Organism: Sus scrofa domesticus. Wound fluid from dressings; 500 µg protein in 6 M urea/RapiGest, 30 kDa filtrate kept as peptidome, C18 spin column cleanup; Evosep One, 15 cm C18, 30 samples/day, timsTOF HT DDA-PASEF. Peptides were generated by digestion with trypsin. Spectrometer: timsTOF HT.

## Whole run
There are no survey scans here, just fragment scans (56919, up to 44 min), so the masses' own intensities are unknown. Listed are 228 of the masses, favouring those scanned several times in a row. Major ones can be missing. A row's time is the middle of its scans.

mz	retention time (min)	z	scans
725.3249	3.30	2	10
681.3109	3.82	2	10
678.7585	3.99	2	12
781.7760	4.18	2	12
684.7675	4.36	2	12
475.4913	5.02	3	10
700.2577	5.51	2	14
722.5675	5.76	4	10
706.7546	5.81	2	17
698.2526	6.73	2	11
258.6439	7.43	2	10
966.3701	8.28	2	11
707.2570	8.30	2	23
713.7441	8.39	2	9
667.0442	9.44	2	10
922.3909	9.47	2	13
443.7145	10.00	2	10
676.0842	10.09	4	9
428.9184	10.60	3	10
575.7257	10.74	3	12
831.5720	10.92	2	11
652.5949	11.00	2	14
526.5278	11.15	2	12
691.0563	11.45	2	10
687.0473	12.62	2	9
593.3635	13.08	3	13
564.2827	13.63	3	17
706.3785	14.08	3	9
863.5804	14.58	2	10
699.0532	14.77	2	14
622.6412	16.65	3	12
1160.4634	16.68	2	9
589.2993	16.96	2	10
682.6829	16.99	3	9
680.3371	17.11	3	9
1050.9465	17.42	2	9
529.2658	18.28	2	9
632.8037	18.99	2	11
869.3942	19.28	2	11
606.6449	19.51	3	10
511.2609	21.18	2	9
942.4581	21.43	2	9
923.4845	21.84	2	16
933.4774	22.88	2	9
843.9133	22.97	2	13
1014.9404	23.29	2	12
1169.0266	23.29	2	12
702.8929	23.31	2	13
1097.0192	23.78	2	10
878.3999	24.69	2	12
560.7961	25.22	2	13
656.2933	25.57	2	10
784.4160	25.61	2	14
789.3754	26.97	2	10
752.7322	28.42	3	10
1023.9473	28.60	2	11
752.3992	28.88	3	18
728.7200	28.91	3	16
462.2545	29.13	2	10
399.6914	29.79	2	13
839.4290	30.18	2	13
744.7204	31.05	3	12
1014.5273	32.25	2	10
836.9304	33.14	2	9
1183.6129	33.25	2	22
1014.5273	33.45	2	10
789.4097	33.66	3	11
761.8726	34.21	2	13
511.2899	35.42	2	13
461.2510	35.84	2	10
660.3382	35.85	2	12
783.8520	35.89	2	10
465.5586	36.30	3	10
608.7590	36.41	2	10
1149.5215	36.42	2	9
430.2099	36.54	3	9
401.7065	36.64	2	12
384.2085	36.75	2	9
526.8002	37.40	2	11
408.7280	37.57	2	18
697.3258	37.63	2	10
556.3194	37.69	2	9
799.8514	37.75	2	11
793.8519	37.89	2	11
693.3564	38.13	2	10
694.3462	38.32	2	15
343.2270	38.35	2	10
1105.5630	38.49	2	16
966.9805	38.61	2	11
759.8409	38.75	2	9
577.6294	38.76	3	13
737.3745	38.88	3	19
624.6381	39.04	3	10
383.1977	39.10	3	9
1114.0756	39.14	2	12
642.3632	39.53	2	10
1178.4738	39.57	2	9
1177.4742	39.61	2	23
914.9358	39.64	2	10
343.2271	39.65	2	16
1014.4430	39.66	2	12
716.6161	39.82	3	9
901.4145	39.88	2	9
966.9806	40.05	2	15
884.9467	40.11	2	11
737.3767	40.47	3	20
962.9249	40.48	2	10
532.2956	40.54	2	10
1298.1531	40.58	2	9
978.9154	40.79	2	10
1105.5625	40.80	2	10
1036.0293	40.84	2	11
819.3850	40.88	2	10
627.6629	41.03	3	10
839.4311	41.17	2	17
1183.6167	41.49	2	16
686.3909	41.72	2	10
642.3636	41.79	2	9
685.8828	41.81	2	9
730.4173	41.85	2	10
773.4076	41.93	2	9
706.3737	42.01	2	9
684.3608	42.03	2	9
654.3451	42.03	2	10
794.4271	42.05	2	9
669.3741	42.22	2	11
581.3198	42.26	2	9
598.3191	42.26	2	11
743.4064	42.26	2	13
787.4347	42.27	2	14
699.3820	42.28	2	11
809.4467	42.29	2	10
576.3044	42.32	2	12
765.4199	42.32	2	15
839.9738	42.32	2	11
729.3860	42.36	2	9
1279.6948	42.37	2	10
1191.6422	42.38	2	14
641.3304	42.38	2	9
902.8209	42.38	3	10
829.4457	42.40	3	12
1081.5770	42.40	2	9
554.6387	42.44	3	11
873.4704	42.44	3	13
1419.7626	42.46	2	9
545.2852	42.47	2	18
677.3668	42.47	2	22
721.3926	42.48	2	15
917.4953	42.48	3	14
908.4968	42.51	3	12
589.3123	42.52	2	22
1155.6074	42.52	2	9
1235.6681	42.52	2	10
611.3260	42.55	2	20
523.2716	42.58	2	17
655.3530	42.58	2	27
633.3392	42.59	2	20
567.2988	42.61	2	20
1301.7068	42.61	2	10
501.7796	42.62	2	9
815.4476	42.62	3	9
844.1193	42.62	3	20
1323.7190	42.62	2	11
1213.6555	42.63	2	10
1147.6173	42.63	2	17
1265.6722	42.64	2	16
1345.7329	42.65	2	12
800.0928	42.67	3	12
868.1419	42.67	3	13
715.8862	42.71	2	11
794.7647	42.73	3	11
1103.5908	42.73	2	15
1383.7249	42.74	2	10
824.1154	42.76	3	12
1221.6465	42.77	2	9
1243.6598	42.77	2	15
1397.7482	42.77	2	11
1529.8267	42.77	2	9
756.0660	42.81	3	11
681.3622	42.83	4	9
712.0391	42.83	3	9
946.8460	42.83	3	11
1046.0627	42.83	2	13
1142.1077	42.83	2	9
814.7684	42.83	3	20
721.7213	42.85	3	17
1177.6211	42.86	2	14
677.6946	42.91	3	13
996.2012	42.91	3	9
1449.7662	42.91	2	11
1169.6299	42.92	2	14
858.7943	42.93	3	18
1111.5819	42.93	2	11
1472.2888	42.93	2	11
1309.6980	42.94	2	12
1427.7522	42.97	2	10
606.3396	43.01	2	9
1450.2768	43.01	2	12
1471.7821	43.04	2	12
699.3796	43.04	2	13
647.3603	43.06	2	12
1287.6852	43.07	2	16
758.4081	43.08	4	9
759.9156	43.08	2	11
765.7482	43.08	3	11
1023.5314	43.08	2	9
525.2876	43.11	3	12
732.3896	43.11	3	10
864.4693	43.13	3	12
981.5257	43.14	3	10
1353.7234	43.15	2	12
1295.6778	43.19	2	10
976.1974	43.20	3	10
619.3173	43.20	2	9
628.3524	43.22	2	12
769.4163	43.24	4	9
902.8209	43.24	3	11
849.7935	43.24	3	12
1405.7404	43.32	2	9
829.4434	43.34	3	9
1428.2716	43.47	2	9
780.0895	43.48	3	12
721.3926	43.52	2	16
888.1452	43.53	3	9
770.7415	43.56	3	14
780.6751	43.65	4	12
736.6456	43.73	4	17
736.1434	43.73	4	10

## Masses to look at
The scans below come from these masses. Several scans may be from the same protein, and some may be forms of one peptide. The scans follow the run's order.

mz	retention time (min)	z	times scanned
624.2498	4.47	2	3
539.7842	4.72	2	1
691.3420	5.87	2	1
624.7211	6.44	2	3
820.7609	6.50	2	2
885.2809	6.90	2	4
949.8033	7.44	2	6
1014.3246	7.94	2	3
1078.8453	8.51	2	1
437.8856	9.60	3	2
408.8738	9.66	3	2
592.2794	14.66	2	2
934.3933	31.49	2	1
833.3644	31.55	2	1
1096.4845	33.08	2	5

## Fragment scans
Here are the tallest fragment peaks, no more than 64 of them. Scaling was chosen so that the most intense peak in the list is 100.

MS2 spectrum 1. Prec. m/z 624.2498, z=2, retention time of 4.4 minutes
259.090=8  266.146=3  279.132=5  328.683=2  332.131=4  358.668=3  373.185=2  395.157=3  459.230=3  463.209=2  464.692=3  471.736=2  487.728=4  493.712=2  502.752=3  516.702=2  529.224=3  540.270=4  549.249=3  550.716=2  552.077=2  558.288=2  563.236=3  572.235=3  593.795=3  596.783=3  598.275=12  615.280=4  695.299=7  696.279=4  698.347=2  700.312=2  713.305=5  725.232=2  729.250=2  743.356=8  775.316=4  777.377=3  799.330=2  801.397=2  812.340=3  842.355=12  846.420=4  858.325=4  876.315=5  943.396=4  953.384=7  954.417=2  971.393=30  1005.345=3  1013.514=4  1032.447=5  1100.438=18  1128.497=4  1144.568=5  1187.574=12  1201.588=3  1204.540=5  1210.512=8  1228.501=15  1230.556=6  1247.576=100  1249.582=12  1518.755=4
Identified fragments:
876.315  y7+
1005.345  y8+ +E
598.275  b5+
713.305  b6+ +D
842.355  b7+ +E
971.393  b8+ +E
1100.438  b9+ +E
550.716  b9++
259.090  y2-H2O+
695.299  b6-H2O+
696.279  b6-NH3+
953.384  b8-H2O+
943.396  a8+
729.250  int PEDEEE
ID: KNEPEDEEEE
Match confidence: confident

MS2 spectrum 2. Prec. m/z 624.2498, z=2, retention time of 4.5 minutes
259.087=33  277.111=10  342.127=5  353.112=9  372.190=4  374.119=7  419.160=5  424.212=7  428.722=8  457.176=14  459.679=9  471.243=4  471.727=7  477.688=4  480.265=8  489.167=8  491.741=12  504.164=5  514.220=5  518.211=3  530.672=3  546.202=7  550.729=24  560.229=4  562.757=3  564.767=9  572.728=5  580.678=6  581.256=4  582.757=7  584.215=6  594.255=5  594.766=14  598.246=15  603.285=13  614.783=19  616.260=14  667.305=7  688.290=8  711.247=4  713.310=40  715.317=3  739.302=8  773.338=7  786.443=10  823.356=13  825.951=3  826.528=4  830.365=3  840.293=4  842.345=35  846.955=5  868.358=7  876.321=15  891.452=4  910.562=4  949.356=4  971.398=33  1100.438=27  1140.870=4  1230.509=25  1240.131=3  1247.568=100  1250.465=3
Same precursor as scan 1 and at about the same time. Shared peaks include scan 1's b6+, b7+, b8+, b9+, b9++ and y7+.
Identified fragments:
876.321  y7+
372.190  b3+ +KNE
713.310  b6+ +PED
842.345  b7+ +E
971.398  b8+ +E
1100.438  b9+ +E
550.729  b9++
581.256  b5-NH3+
477.688  b8-NH3++
374.119  int EDE
ID: KNEPEDEEEE
Match confidence: confident

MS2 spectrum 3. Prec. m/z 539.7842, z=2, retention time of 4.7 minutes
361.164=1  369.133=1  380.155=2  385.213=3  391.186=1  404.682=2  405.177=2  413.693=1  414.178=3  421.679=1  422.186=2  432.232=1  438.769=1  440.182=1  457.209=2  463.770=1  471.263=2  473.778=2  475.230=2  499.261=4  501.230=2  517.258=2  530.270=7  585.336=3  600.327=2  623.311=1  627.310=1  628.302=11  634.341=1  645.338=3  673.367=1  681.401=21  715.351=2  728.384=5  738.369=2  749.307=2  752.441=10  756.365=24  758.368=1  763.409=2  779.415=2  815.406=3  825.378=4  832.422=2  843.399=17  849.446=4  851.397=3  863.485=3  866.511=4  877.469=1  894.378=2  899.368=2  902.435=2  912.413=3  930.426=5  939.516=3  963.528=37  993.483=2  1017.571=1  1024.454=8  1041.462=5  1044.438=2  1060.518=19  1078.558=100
Identified fragments:
681.401  y6+
752.441  y7+ +A
963.528  y9+ +PN
623.311  b6+
779.415  b7+ +R
849.446  y8-NH3+
380.155  b4-H2O+
1078.558  precursor+
ID: DPNAPKRPPS
Match confidence: confident

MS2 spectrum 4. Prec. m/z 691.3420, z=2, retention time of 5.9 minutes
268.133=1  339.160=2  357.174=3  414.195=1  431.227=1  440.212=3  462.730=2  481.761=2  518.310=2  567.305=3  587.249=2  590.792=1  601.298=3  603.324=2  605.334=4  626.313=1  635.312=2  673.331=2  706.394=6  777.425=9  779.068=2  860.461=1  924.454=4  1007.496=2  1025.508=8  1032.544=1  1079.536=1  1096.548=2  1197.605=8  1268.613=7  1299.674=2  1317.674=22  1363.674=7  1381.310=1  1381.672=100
Identified fragments:
518.310  y5+
605.334  y6+ +S
706.394  y7+ +T
777.425  y8+ +A
924.454  y9+ +M[Oxidation]
462.730  y9++
1025.508  y10+ +T
1096.548  y11+ +A
1197.605  y12+ +T
1268.613  y13+ +A
357.174  b4+
860.461  y9-CH4SO+
1007.496  y10-H2O+
1032.544  y11-CH4SO+
1079.536  y11-NH3+
590.792  y12-NH3++
626.313  y13-NH3++
268.133  b3-H2O+
339.160  b4-H2O+
440.212  b5-H2O+
587.249  b6-H2O+
1381.672  precursor+
ID: [Acetyl]-AATATM[Oxidation]ATSGSARK
Match confidence: confident

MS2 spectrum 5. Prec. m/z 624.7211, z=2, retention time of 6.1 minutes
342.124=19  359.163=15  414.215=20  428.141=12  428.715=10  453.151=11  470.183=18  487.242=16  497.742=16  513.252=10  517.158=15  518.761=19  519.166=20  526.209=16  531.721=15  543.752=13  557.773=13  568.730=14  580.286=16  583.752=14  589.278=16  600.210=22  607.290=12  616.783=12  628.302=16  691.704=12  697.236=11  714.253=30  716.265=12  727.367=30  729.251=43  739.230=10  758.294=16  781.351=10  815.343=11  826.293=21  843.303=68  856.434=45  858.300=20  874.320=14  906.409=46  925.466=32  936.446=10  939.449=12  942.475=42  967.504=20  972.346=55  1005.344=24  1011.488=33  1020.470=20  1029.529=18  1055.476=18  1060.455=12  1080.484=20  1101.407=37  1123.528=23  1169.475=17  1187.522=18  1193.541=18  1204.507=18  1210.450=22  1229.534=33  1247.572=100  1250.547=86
Identified fragments:
1005.344  y8+
470.183  b4+
714.253  b6+ +DE
843.303  b7+ +E
972.346  b8+ +E
1101.407  b9+ +E
697.236  b6-NH3+
ID: NEPEDEEEEE
Match confidence: confident

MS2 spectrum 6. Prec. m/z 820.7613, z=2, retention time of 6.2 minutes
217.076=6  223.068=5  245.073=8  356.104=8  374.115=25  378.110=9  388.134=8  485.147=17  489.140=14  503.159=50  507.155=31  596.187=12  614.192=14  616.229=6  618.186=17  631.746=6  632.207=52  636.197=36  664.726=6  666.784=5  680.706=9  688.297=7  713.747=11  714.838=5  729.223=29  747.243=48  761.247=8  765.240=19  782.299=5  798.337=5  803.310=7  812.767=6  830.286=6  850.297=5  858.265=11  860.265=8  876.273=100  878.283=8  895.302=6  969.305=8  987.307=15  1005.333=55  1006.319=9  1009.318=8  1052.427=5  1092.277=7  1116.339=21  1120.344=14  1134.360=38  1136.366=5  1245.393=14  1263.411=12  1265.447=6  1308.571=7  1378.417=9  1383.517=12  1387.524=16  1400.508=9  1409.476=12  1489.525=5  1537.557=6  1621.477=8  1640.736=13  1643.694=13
Identified fragments:
636.197  y5+
765.240  y6+ +E
245.073  b2+ +ED
374.115  b3+ +E
489.140  b4+ +D
618.186  b5+ +E
747.243  b6+ +E
876.273  b7+ +E
1005.333  b8+ +E
1120.344  b9+ +D
503.159  y4-H2O+
1134.360  y9-H2O+
1378.417  y11-H2O+
356.104  b3-H2O+
729.223  b6-H2O+
858.265  b7-H2O+
987.307  b8-H2O+
388.134  int EEE
ID: EDEDEEEEDEDEE
Match confidence: confident

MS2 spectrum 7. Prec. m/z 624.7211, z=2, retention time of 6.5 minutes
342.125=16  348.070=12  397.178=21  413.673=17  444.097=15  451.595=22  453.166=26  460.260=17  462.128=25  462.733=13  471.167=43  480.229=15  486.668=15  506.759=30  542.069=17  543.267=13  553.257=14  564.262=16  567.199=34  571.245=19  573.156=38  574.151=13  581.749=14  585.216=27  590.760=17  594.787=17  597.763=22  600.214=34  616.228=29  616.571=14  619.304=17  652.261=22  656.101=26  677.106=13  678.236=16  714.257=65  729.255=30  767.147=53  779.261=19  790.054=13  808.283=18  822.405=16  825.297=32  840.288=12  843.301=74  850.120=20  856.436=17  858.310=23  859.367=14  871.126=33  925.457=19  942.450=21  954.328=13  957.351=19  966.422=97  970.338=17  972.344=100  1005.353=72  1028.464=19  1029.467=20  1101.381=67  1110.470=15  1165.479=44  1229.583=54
Same precursor as scan 5 and at about the same time. Recurring here: that scan's b6+, b7+, b8+ and y8+.
Identified fragments:
779.261  y6+
1005.353  y8+ +PE
585.216  b5+
714.257  b6+ +E
843.301  b7+ +E
972.344  b8+ +E
1101.381  b9+ +E
453.166  b4-NH3+
825.297  b7-H2O+
954.328  b8-H2O+
600.214  int PEDEE
729.255  int PEDEEE
ID: NEPEDEEEEE
Match confidence: confident

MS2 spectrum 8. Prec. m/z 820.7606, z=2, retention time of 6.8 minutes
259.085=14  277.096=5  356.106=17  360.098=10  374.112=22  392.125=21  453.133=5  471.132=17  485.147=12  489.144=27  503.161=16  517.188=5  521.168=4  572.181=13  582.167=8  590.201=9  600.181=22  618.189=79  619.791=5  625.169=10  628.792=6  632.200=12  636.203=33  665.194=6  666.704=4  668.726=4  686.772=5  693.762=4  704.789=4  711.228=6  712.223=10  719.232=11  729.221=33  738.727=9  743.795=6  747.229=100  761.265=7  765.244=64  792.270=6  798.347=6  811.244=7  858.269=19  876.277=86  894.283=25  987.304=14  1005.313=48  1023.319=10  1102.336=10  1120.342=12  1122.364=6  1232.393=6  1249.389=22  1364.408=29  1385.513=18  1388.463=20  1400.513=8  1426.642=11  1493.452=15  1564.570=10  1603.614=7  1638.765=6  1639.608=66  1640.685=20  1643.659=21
The same precursor as scan 6. Recurring here: scan 6's b4+, b5+, b6+, b7+, b8+, b9+, y5+ and y6+.
Identified fragments:
392.125  y3+ +DEE
521.168  y4+ +E
636.203  y5+ +D
765.244  y6+ +E
894.283  y7+ +E
1023.319  y8+ +E
374.112  b3+ +EDE
489.144  b4+ +D
618.189  b5+ +E
747.229  b6+ +E
876.277  b7+ +E
1005.313  b8+ +E
1120.342  b9+ +D
1249.389  b10+ +E
1364.408  b11+ +D
1493.452  b12+ +E
503.161  y4-H2O+
356.106  b3-H2O+
471.132  b4-H2O+
600.181  b5-H2O+
729.221  b6-H2O+
858.269  b7-H2O+
987.304  b8-H2O+
1102.336  b9-H2O+
719.232  a6+
ID: EDEDEEEEDEDEE
Match confidence: confident

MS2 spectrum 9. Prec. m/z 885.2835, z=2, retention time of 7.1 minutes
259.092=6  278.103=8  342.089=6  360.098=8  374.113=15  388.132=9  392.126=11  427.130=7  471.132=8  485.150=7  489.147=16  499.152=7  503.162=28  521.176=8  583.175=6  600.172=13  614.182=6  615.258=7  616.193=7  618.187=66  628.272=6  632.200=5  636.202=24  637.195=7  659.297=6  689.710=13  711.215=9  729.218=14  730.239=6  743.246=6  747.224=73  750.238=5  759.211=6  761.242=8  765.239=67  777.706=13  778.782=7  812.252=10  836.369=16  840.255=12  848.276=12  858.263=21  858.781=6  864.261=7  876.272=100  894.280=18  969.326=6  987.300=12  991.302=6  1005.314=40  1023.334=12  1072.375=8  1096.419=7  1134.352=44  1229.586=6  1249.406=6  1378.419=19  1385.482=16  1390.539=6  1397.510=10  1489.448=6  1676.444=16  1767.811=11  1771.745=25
Against scan 6, this peptide measures about 129.04 Da heavier. Shared peaks include that scan's y5+ and y6+. Shifted by that mass: that scan's b2+ to 374.113 (b3+ here), b3+ to 503.162 (b4+ here), b4+ to 618.187 (b5+ here), b5+ to 747.224 (b6+ here), b6+ to 876.272 (b7+ here).
Identified fragments:
392.126  y3+ +DEE
521.176  y4+ +E
636.202  y5+ +D
765.239  y6+ +E
894.280  y7+ +E
1023.334  y8+ +E
259.092  b2+ +EE
374.113  b3+ +D
503.162  b4+ +E
618.187  b5+ +D
747.224  b6+ +E
876.272  b7+ +E
1005.314  b8+ +E
1134.352  b9+ +E
1249.406  b10+ +D
1378.419  b11+ +E
485.150  b4-H2O+
600.172  b5-H2O+
729.218  b6-H2O+
858.263  b7-H2O+
987.300  b8-H2O+
848.276  a7+
388.132  int EEE
489.147  int EDED
ID: EEDEDEEEEDEDEE
Match confidence: confident

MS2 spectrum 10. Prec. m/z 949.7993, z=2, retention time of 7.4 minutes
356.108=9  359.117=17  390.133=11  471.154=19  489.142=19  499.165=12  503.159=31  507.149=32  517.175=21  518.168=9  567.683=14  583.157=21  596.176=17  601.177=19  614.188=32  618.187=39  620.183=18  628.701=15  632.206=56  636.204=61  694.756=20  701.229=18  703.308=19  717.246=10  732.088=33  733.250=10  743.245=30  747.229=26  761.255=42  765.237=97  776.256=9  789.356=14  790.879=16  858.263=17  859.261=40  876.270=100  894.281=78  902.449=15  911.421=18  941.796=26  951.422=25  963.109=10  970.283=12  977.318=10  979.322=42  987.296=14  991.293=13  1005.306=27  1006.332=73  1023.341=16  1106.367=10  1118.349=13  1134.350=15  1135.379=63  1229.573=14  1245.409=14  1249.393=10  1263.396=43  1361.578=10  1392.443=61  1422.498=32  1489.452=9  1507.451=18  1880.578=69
Against scan 9, this peptide measures about 129.03 Da heavier. The peaks in common include scan 9's y5+, y6+ and y7+. Shifted by that mass: scan 9's b4+ to 632.206 (b5+ here), b5+ to 747.229 (b6+ here), b6+ to 876.270 (b7+ here), b7+ to 1005.306 (b8+ here), b8+ to 1134.350 (b9+ here).
Identified fragments:
636.204  y5+
765.237  y6+ +E
894.281  y7+ +E
503.159  b4+
632.206  b5+ +E
747.229  b6+ +D
876.270  b7+ +E
1005.306  b8+ +E
1134.350  b9+ +E
1263.396  b10+ +E
1507.451  b12+ +DE
618.187  y5-H2O+
1249.393  y10-H2O+
614.188  b5-H2O+
858.263  b7-H2O+
987.296  b8-H2O+
1489.452  b12-H2O+
977.318  a8+
489.142  int EDED
517.175  int EEEE
ID: EEEDEDEEEEDEDEE
Match confidence: confident

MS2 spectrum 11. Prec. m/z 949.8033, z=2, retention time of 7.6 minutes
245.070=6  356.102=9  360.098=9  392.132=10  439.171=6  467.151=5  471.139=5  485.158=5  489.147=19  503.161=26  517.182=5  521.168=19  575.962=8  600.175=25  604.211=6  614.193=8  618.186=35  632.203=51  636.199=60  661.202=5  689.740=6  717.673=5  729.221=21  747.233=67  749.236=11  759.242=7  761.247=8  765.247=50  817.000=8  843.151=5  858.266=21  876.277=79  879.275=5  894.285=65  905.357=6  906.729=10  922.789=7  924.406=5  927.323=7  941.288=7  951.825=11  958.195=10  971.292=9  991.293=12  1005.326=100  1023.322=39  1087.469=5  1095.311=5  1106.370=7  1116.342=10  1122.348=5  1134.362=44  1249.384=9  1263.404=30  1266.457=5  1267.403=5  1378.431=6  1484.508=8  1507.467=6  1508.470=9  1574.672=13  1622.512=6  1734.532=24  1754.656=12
The same precursor as scan 10 and at about the same time. Shared peaks include that scan's b7+, b8+, b9+, b10+, b12+, y5+, y6+ and y7+.
Identified fragments:
392.132  y3+ +DEE
521.168  y4+ +E
636.199  y5+ +D
765.247  y6+ +E
894.285  y7+ +E
1023.322  y8+ +E
1267.403  y10+ +DE
503.161  b4+
632.203  b5+ +E
747.233  b6+ +D
876.277  b7+ +E
1005.326  b8+ +E
1134.362  b9+ +E
1263.404  b10+ +E
1378.431  b11+ +D
1507.467  b12+ +E
1622.512  b13+ +D
618.186  y5-H2O+
1249.384  y10-H2O+
485.158  b4-H2O+
614.193  b5-H2O+
729.221  b6-H2O+
858.266  b7-H2O+
1116.342  b9-H2O+
604.211  a5+
1106.370  a9+
941.288  precursor-NH3++
489.147  int EDED
517.182  int EEEE
1508.470  b12+ M+1
ID: EEEDEDEEEEDEDEE
Match confidence: confident

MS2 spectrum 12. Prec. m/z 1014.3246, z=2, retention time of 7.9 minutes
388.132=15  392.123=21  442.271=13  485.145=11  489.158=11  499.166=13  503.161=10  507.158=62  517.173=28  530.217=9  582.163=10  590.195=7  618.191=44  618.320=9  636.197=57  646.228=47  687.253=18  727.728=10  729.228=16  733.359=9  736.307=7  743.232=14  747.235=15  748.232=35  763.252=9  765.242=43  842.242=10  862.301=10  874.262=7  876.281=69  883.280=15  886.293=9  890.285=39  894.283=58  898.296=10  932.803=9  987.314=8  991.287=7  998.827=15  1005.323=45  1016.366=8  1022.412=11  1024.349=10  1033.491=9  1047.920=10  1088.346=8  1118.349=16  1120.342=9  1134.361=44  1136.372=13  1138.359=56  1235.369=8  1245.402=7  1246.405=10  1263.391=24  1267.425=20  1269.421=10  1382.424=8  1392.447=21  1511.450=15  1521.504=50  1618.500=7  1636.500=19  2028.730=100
Relative to scan 11, the neutral mass is about 129.04 Da heavier. Recurring here: scan 11's y3+, y5+, y6+ and y7+. Moved by the same mass: scan 11's b6+ to 876.281 (b7+ here), b7+ to 1005.323 (b8+ here), b8+ to 1134.361 (b9+ here), b9+ to 1263.391 (b10+ here), b10+ to 1392.447 (b11+ here).
Identified fragments:
392.123  y3+ +DEE
636.197  y5+ +DE
765.242  y6+ +E
894.283  y7+ +E
1511.450  y12+
388.132  b3+ +EEE
517.173  b4+ +E
876.281  b7+ +DED
1005.323  b8+ +E
1134.361  b9+ +E
1263.391  b10+ +E
1392.447  b11+ +E
1636.500  b13+ +DE
503.161  y4-H2O+
618.191  y5-H2O+
747.235  y6-H2O+
499.166  b4-H2O+
743.232  b6-H2O+
987.314  b8-H2O+
1245.402  b10-H2O+
1618.500  b13-H2O+
1246.405  b10-H2O+ M+1
ID: EEEEDEDEEEEDEDEE
Match confidence: confident

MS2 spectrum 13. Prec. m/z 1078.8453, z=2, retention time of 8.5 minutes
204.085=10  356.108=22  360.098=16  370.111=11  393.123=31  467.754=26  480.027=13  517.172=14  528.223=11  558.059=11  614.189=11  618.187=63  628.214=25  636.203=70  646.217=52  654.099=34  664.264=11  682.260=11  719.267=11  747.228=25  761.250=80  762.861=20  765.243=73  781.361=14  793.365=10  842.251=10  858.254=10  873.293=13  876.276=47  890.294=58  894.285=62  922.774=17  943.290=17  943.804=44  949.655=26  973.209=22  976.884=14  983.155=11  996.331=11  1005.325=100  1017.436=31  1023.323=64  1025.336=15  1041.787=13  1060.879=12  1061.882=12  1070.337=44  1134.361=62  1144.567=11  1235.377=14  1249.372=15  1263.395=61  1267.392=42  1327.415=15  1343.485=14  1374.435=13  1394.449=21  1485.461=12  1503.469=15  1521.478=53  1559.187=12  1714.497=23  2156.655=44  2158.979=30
Against scan 12, this peptide measures about 129.04 Da heavier. Shared peaks include that scan's b4+, y5+, y6+ and y7+. Moved by the same mass: scan 12's b7+ to 1005.325 (b8+ here), b8+ to 1134.361 (b9+ here), b9+ to 1263.395 (b10+ here), b11+ to 1521.478 (b12+ here).
Identified fragments:
636.203  y5+
765.243  y6+ +E
894.285  y7+ +E
1023.323  y8+ +E
1267.392  y10+ +DE
517.172  b4+
646.217  b5+ +E
761.250  b6+ +D
890.294  b7+ +E
1005.325  b8+ +D
1134.361  b9+ +E
1263.395  b10+ +E
1521.478  b12+ +EE
618.187  y5-H2O+
747.228  y6-H2O+
876.276  y7-H2O+
1249.372  y10-H2O+
628.214  b5-H2O+
1374.435  b11-H2O+
1503.469  b12-H2O+
1070.337  precursor-NH3++
ID: EEEEEDEDEEEEDEDEE
Match confidence: confident

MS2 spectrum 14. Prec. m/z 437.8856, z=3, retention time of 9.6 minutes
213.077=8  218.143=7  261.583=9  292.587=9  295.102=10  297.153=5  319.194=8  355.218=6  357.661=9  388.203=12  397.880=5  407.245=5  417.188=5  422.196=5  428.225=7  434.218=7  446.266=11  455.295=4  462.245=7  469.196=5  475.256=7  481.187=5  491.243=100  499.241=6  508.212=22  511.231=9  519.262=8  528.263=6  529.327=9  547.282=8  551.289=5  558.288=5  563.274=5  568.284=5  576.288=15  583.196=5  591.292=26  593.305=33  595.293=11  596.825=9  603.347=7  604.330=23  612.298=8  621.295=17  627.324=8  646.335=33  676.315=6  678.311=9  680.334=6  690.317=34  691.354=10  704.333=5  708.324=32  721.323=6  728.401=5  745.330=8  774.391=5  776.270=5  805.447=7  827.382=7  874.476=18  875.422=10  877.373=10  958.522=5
Identified fragments:
319.194  y3+ +TAK
434.218  y4+ +D
491.243  y5+ +G
604.330  y6+ +I
691.354  y7+ +S
958.522  y10+ +PGL
508.212  b5+
621.295  b6+ +L
708.324  b7+ +S
417.188  y4-NH3+
690.317  b7-H2O+
680.334  a7+
ID: SEHPGLSIGDTAK
Match confidence: confident

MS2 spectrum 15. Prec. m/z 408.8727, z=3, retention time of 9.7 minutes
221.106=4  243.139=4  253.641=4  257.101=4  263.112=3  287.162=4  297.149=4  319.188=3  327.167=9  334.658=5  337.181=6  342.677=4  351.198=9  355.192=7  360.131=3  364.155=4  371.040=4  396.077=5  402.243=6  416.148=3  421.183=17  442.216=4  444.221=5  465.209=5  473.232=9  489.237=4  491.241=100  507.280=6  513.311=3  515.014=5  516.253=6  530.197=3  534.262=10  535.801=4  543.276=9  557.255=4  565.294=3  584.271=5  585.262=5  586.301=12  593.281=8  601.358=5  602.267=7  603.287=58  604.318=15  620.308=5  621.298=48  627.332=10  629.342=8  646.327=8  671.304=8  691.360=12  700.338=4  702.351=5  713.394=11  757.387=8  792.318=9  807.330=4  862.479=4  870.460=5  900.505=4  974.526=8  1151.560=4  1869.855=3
Relative to scan 14, this peptide measures about 87.04 Da lighter. Shared peaks include that scan's y5+, y6+ and y7+. Shifted by that mass: that scan's b5+ to 421.183 (b4+ here), b6+ to 534.262 (b5+ here), b7+ to 621.298 (b6+ here).
Identified fragments:
491.241  y5+
604.318  y6+ +I
691.360  y7+ +S
364.155  b3+ +EHP
421.183  b4+ +G
534.262  b5+ +L
621.298  b6+ +S
473.232  y5-H2O+
337.181  y7-H2O++
516.253  b5-H2O+
603.287  b6-H2O+
355.192  int PGLS
ID: EHPGLSIGDTAK
Match confidence: fairly confident

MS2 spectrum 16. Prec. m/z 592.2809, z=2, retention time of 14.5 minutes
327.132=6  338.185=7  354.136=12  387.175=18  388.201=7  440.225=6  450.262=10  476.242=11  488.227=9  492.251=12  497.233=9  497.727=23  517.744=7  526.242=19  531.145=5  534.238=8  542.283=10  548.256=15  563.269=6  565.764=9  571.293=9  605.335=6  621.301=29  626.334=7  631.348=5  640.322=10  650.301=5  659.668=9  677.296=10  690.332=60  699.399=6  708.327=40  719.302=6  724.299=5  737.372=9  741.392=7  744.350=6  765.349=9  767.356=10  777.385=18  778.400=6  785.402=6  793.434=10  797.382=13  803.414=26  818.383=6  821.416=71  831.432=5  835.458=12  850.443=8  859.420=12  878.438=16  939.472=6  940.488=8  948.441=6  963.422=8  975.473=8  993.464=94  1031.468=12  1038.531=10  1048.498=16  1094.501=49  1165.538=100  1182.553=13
Relative to scan 14, the neutral mass is about 128.09 Da lighter. Recurring here: scan 14's b6+ and b7+. Moved by the same mass: that scan's y6+ to 476.242 (y5+ here), y7+ to 563.269 (y6+ here).
Identified fragments:
476.242  y5+
563.269  y6+ +S
354.136  b3+ +SEH
621.301  b6+ +PGL
708.327  b7+ +S
821.416  b8+ +I
878.438  b9+ +G
993.464  b10+ +D
497.233  b10++
1094.501  b11+ +T
690.332  b7-H2O+
803.414  b8-H2O+
488.227  b10-H2O++
850.443  a9+
ID: SEHPGLSIGDTA
Match confidence: confident

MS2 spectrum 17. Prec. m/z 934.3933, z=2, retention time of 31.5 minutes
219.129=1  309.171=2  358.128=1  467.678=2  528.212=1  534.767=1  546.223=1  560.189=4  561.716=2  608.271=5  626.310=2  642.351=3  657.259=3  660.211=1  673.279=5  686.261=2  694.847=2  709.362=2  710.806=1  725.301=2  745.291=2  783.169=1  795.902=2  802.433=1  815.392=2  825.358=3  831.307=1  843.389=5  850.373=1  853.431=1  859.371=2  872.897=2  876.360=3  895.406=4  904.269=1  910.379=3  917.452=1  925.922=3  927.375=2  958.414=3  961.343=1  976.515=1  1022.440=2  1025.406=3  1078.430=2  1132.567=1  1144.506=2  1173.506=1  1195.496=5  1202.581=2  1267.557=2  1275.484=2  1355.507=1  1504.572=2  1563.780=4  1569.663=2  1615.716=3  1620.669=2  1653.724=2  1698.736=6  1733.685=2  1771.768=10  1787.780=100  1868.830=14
Identified fragments:
725.301  y6+
910.379  y8+ +GQ
1025.406  y9+ +D
1195.496  y11+ +GL
560.189  b5+
673.279  b6+ +L
843.389  b8+ +GL
958.414  b9+ +D
1733.685  b16-NH3+
815.392  a8+
ID: SDNQDLGLDGQEDDFTV
Match confidence: fairly confident

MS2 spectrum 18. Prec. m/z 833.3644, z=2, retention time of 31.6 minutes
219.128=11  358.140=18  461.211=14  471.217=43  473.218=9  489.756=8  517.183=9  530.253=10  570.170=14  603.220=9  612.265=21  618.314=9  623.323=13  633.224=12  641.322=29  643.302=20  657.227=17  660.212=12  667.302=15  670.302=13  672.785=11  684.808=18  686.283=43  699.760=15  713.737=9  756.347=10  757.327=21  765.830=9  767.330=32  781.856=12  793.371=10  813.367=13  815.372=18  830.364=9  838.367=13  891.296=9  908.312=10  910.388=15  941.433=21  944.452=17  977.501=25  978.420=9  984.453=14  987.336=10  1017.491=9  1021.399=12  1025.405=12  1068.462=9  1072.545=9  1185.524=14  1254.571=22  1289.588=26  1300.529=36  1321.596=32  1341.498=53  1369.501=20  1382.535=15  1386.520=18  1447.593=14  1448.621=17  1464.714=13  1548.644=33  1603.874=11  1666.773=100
Against scan 17, this peptide measures about 202.06 Da lighter. The peaks in common include scan 17's y8+ and y9+. Shifted by that mass: scan 17's b5+ to 358.140 (b3+ here), b6+ to 471.217 (b4+ here), b8+ to 641.322 (b6+ here), b9+ to 756.347 (b7+ here).
Identified fragments:
910.388  y8+
1025.405  y9+ +D
358.140  b3+ +NQD
471.217  b4+ +L
641.322  b6+ +GL
756.347  b7+ +D
813.367  b8+ +G
941.433  b9+ +Q
1185.524  b11+ +ED
1300.529  b12+ +D
1447.593  b13+ +F
1548.644  b14+ +T
623.323  b6-H2O+
ID: NQDLGLDGQEDDFTV
Match confidence: confident

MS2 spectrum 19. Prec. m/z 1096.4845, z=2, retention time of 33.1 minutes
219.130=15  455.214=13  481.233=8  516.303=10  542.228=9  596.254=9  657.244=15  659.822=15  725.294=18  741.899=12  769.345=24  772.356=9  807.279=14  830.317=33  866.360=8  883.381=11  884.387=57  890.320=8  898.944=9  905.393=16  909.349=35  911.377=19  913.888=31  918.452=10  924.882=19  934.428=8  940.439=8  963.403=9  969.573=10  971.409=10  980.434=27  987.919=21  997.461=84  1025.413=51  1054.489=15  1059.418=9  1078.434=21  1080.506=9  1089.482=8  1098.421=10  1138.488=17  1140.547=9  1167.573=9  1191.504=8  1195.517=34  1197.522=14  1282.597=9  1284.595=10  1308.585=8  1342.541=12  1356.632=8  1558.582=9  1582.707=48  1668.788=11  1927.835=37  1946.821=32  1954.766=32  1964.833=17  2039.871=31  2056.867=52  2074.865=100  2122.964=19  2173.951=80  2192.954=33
Against scan 17, this peptide measures about 324.18 Da heavier. The peaks in common include scan 17's y6+, y9+ and y11+. Moved by the same mass: scan 17's b5+ to 884.387 (b8+ here), b6+ to 997.461 (b9+ here), b8+ to 1167.573 (b11+ here), b9+ to 1282.597 (b12+ here).
Identified fragments:
219.130  y2+ +TV
481.233  y4+ +DF
596.254  y5+ +D
725.294  y6+ +E
1025.413  y9+ +DGQ
1138.488  y10+ +L
1195.517  y11+ +G
1308.585  y12+ +L
1964.833  y18+
769.345  b7+
884.387  b8+ +D
997.461  b9+ +L
1054.489  b10+ +G
1167.573  b11+ +L
1282.597  b12+ +D
2074.865  b19+
1946.821  y18-H2O+
866.360  b8-H2O+
980.434  b9-NH3+
2056.867  b19-H2O+
657.244  int PSDNQD
ID: NLPSDNQDLGLDGQEDDFTV
Match confidence: confident

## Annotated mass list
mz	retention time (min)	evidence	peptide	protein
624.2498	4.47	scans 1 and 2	KNEPEDEEEE	HMGB2
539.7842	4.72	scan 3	DPNAPKRPPS	HMGB2 (or a close relative)
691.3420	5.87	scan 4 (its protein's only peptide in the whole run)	[Acetyl]-AATATM[Oxidation]ATSGSARK	EIF4A3 (rests on one peptide)
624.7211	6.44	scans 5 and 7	NEPEDEEEEE	HMGB2
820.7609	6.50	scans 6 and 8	EDEDEEEEDEDEE	HMGB2
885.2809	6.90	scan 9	EEDEDEEEEDEDEE	HMGB2
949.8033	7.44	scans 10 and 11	EEEDEDEEEEDEDEE	HMGB2
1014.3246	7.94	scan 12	EEEEDEDEEEEDEDEE	HMGB2
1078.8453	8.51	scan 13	EEEEEDEDEEEEDEDEE	HMGB2
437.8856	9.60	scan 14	SEHPGLSIGDTAK	HMGB2
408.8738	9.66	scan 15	EHPGLSIGDTAK	HMGB2
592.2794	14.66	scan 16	SEHPGLSIGDTA	HMGB2
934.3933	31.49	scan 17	SDNQDLGLDGQEDDFTV	SRGN
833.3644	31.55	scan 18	NQDLGLDGQEDDFTV	SRGN
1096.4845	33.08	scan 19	NLPSDNQDLGLDGQEDDFTV	SRGN

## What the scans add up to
- Scans 1, 2, 3, 5, 6, 7, 8, 9, 10, 11, 12, 13, 14, 15 and 16: 11 peptides of High mobility group protein B2 (HMGB2, P17741). These scans cover residues 91-100, 115-127 and 184-210 of its 210 residues. 1 of the peptides could also come from a close relative.
- Scans 17, 18 and 19: 3 peptides of Serglycin (SRGN, A0A0B8RT48). These scans cover residues 132-151 of its 151 residues.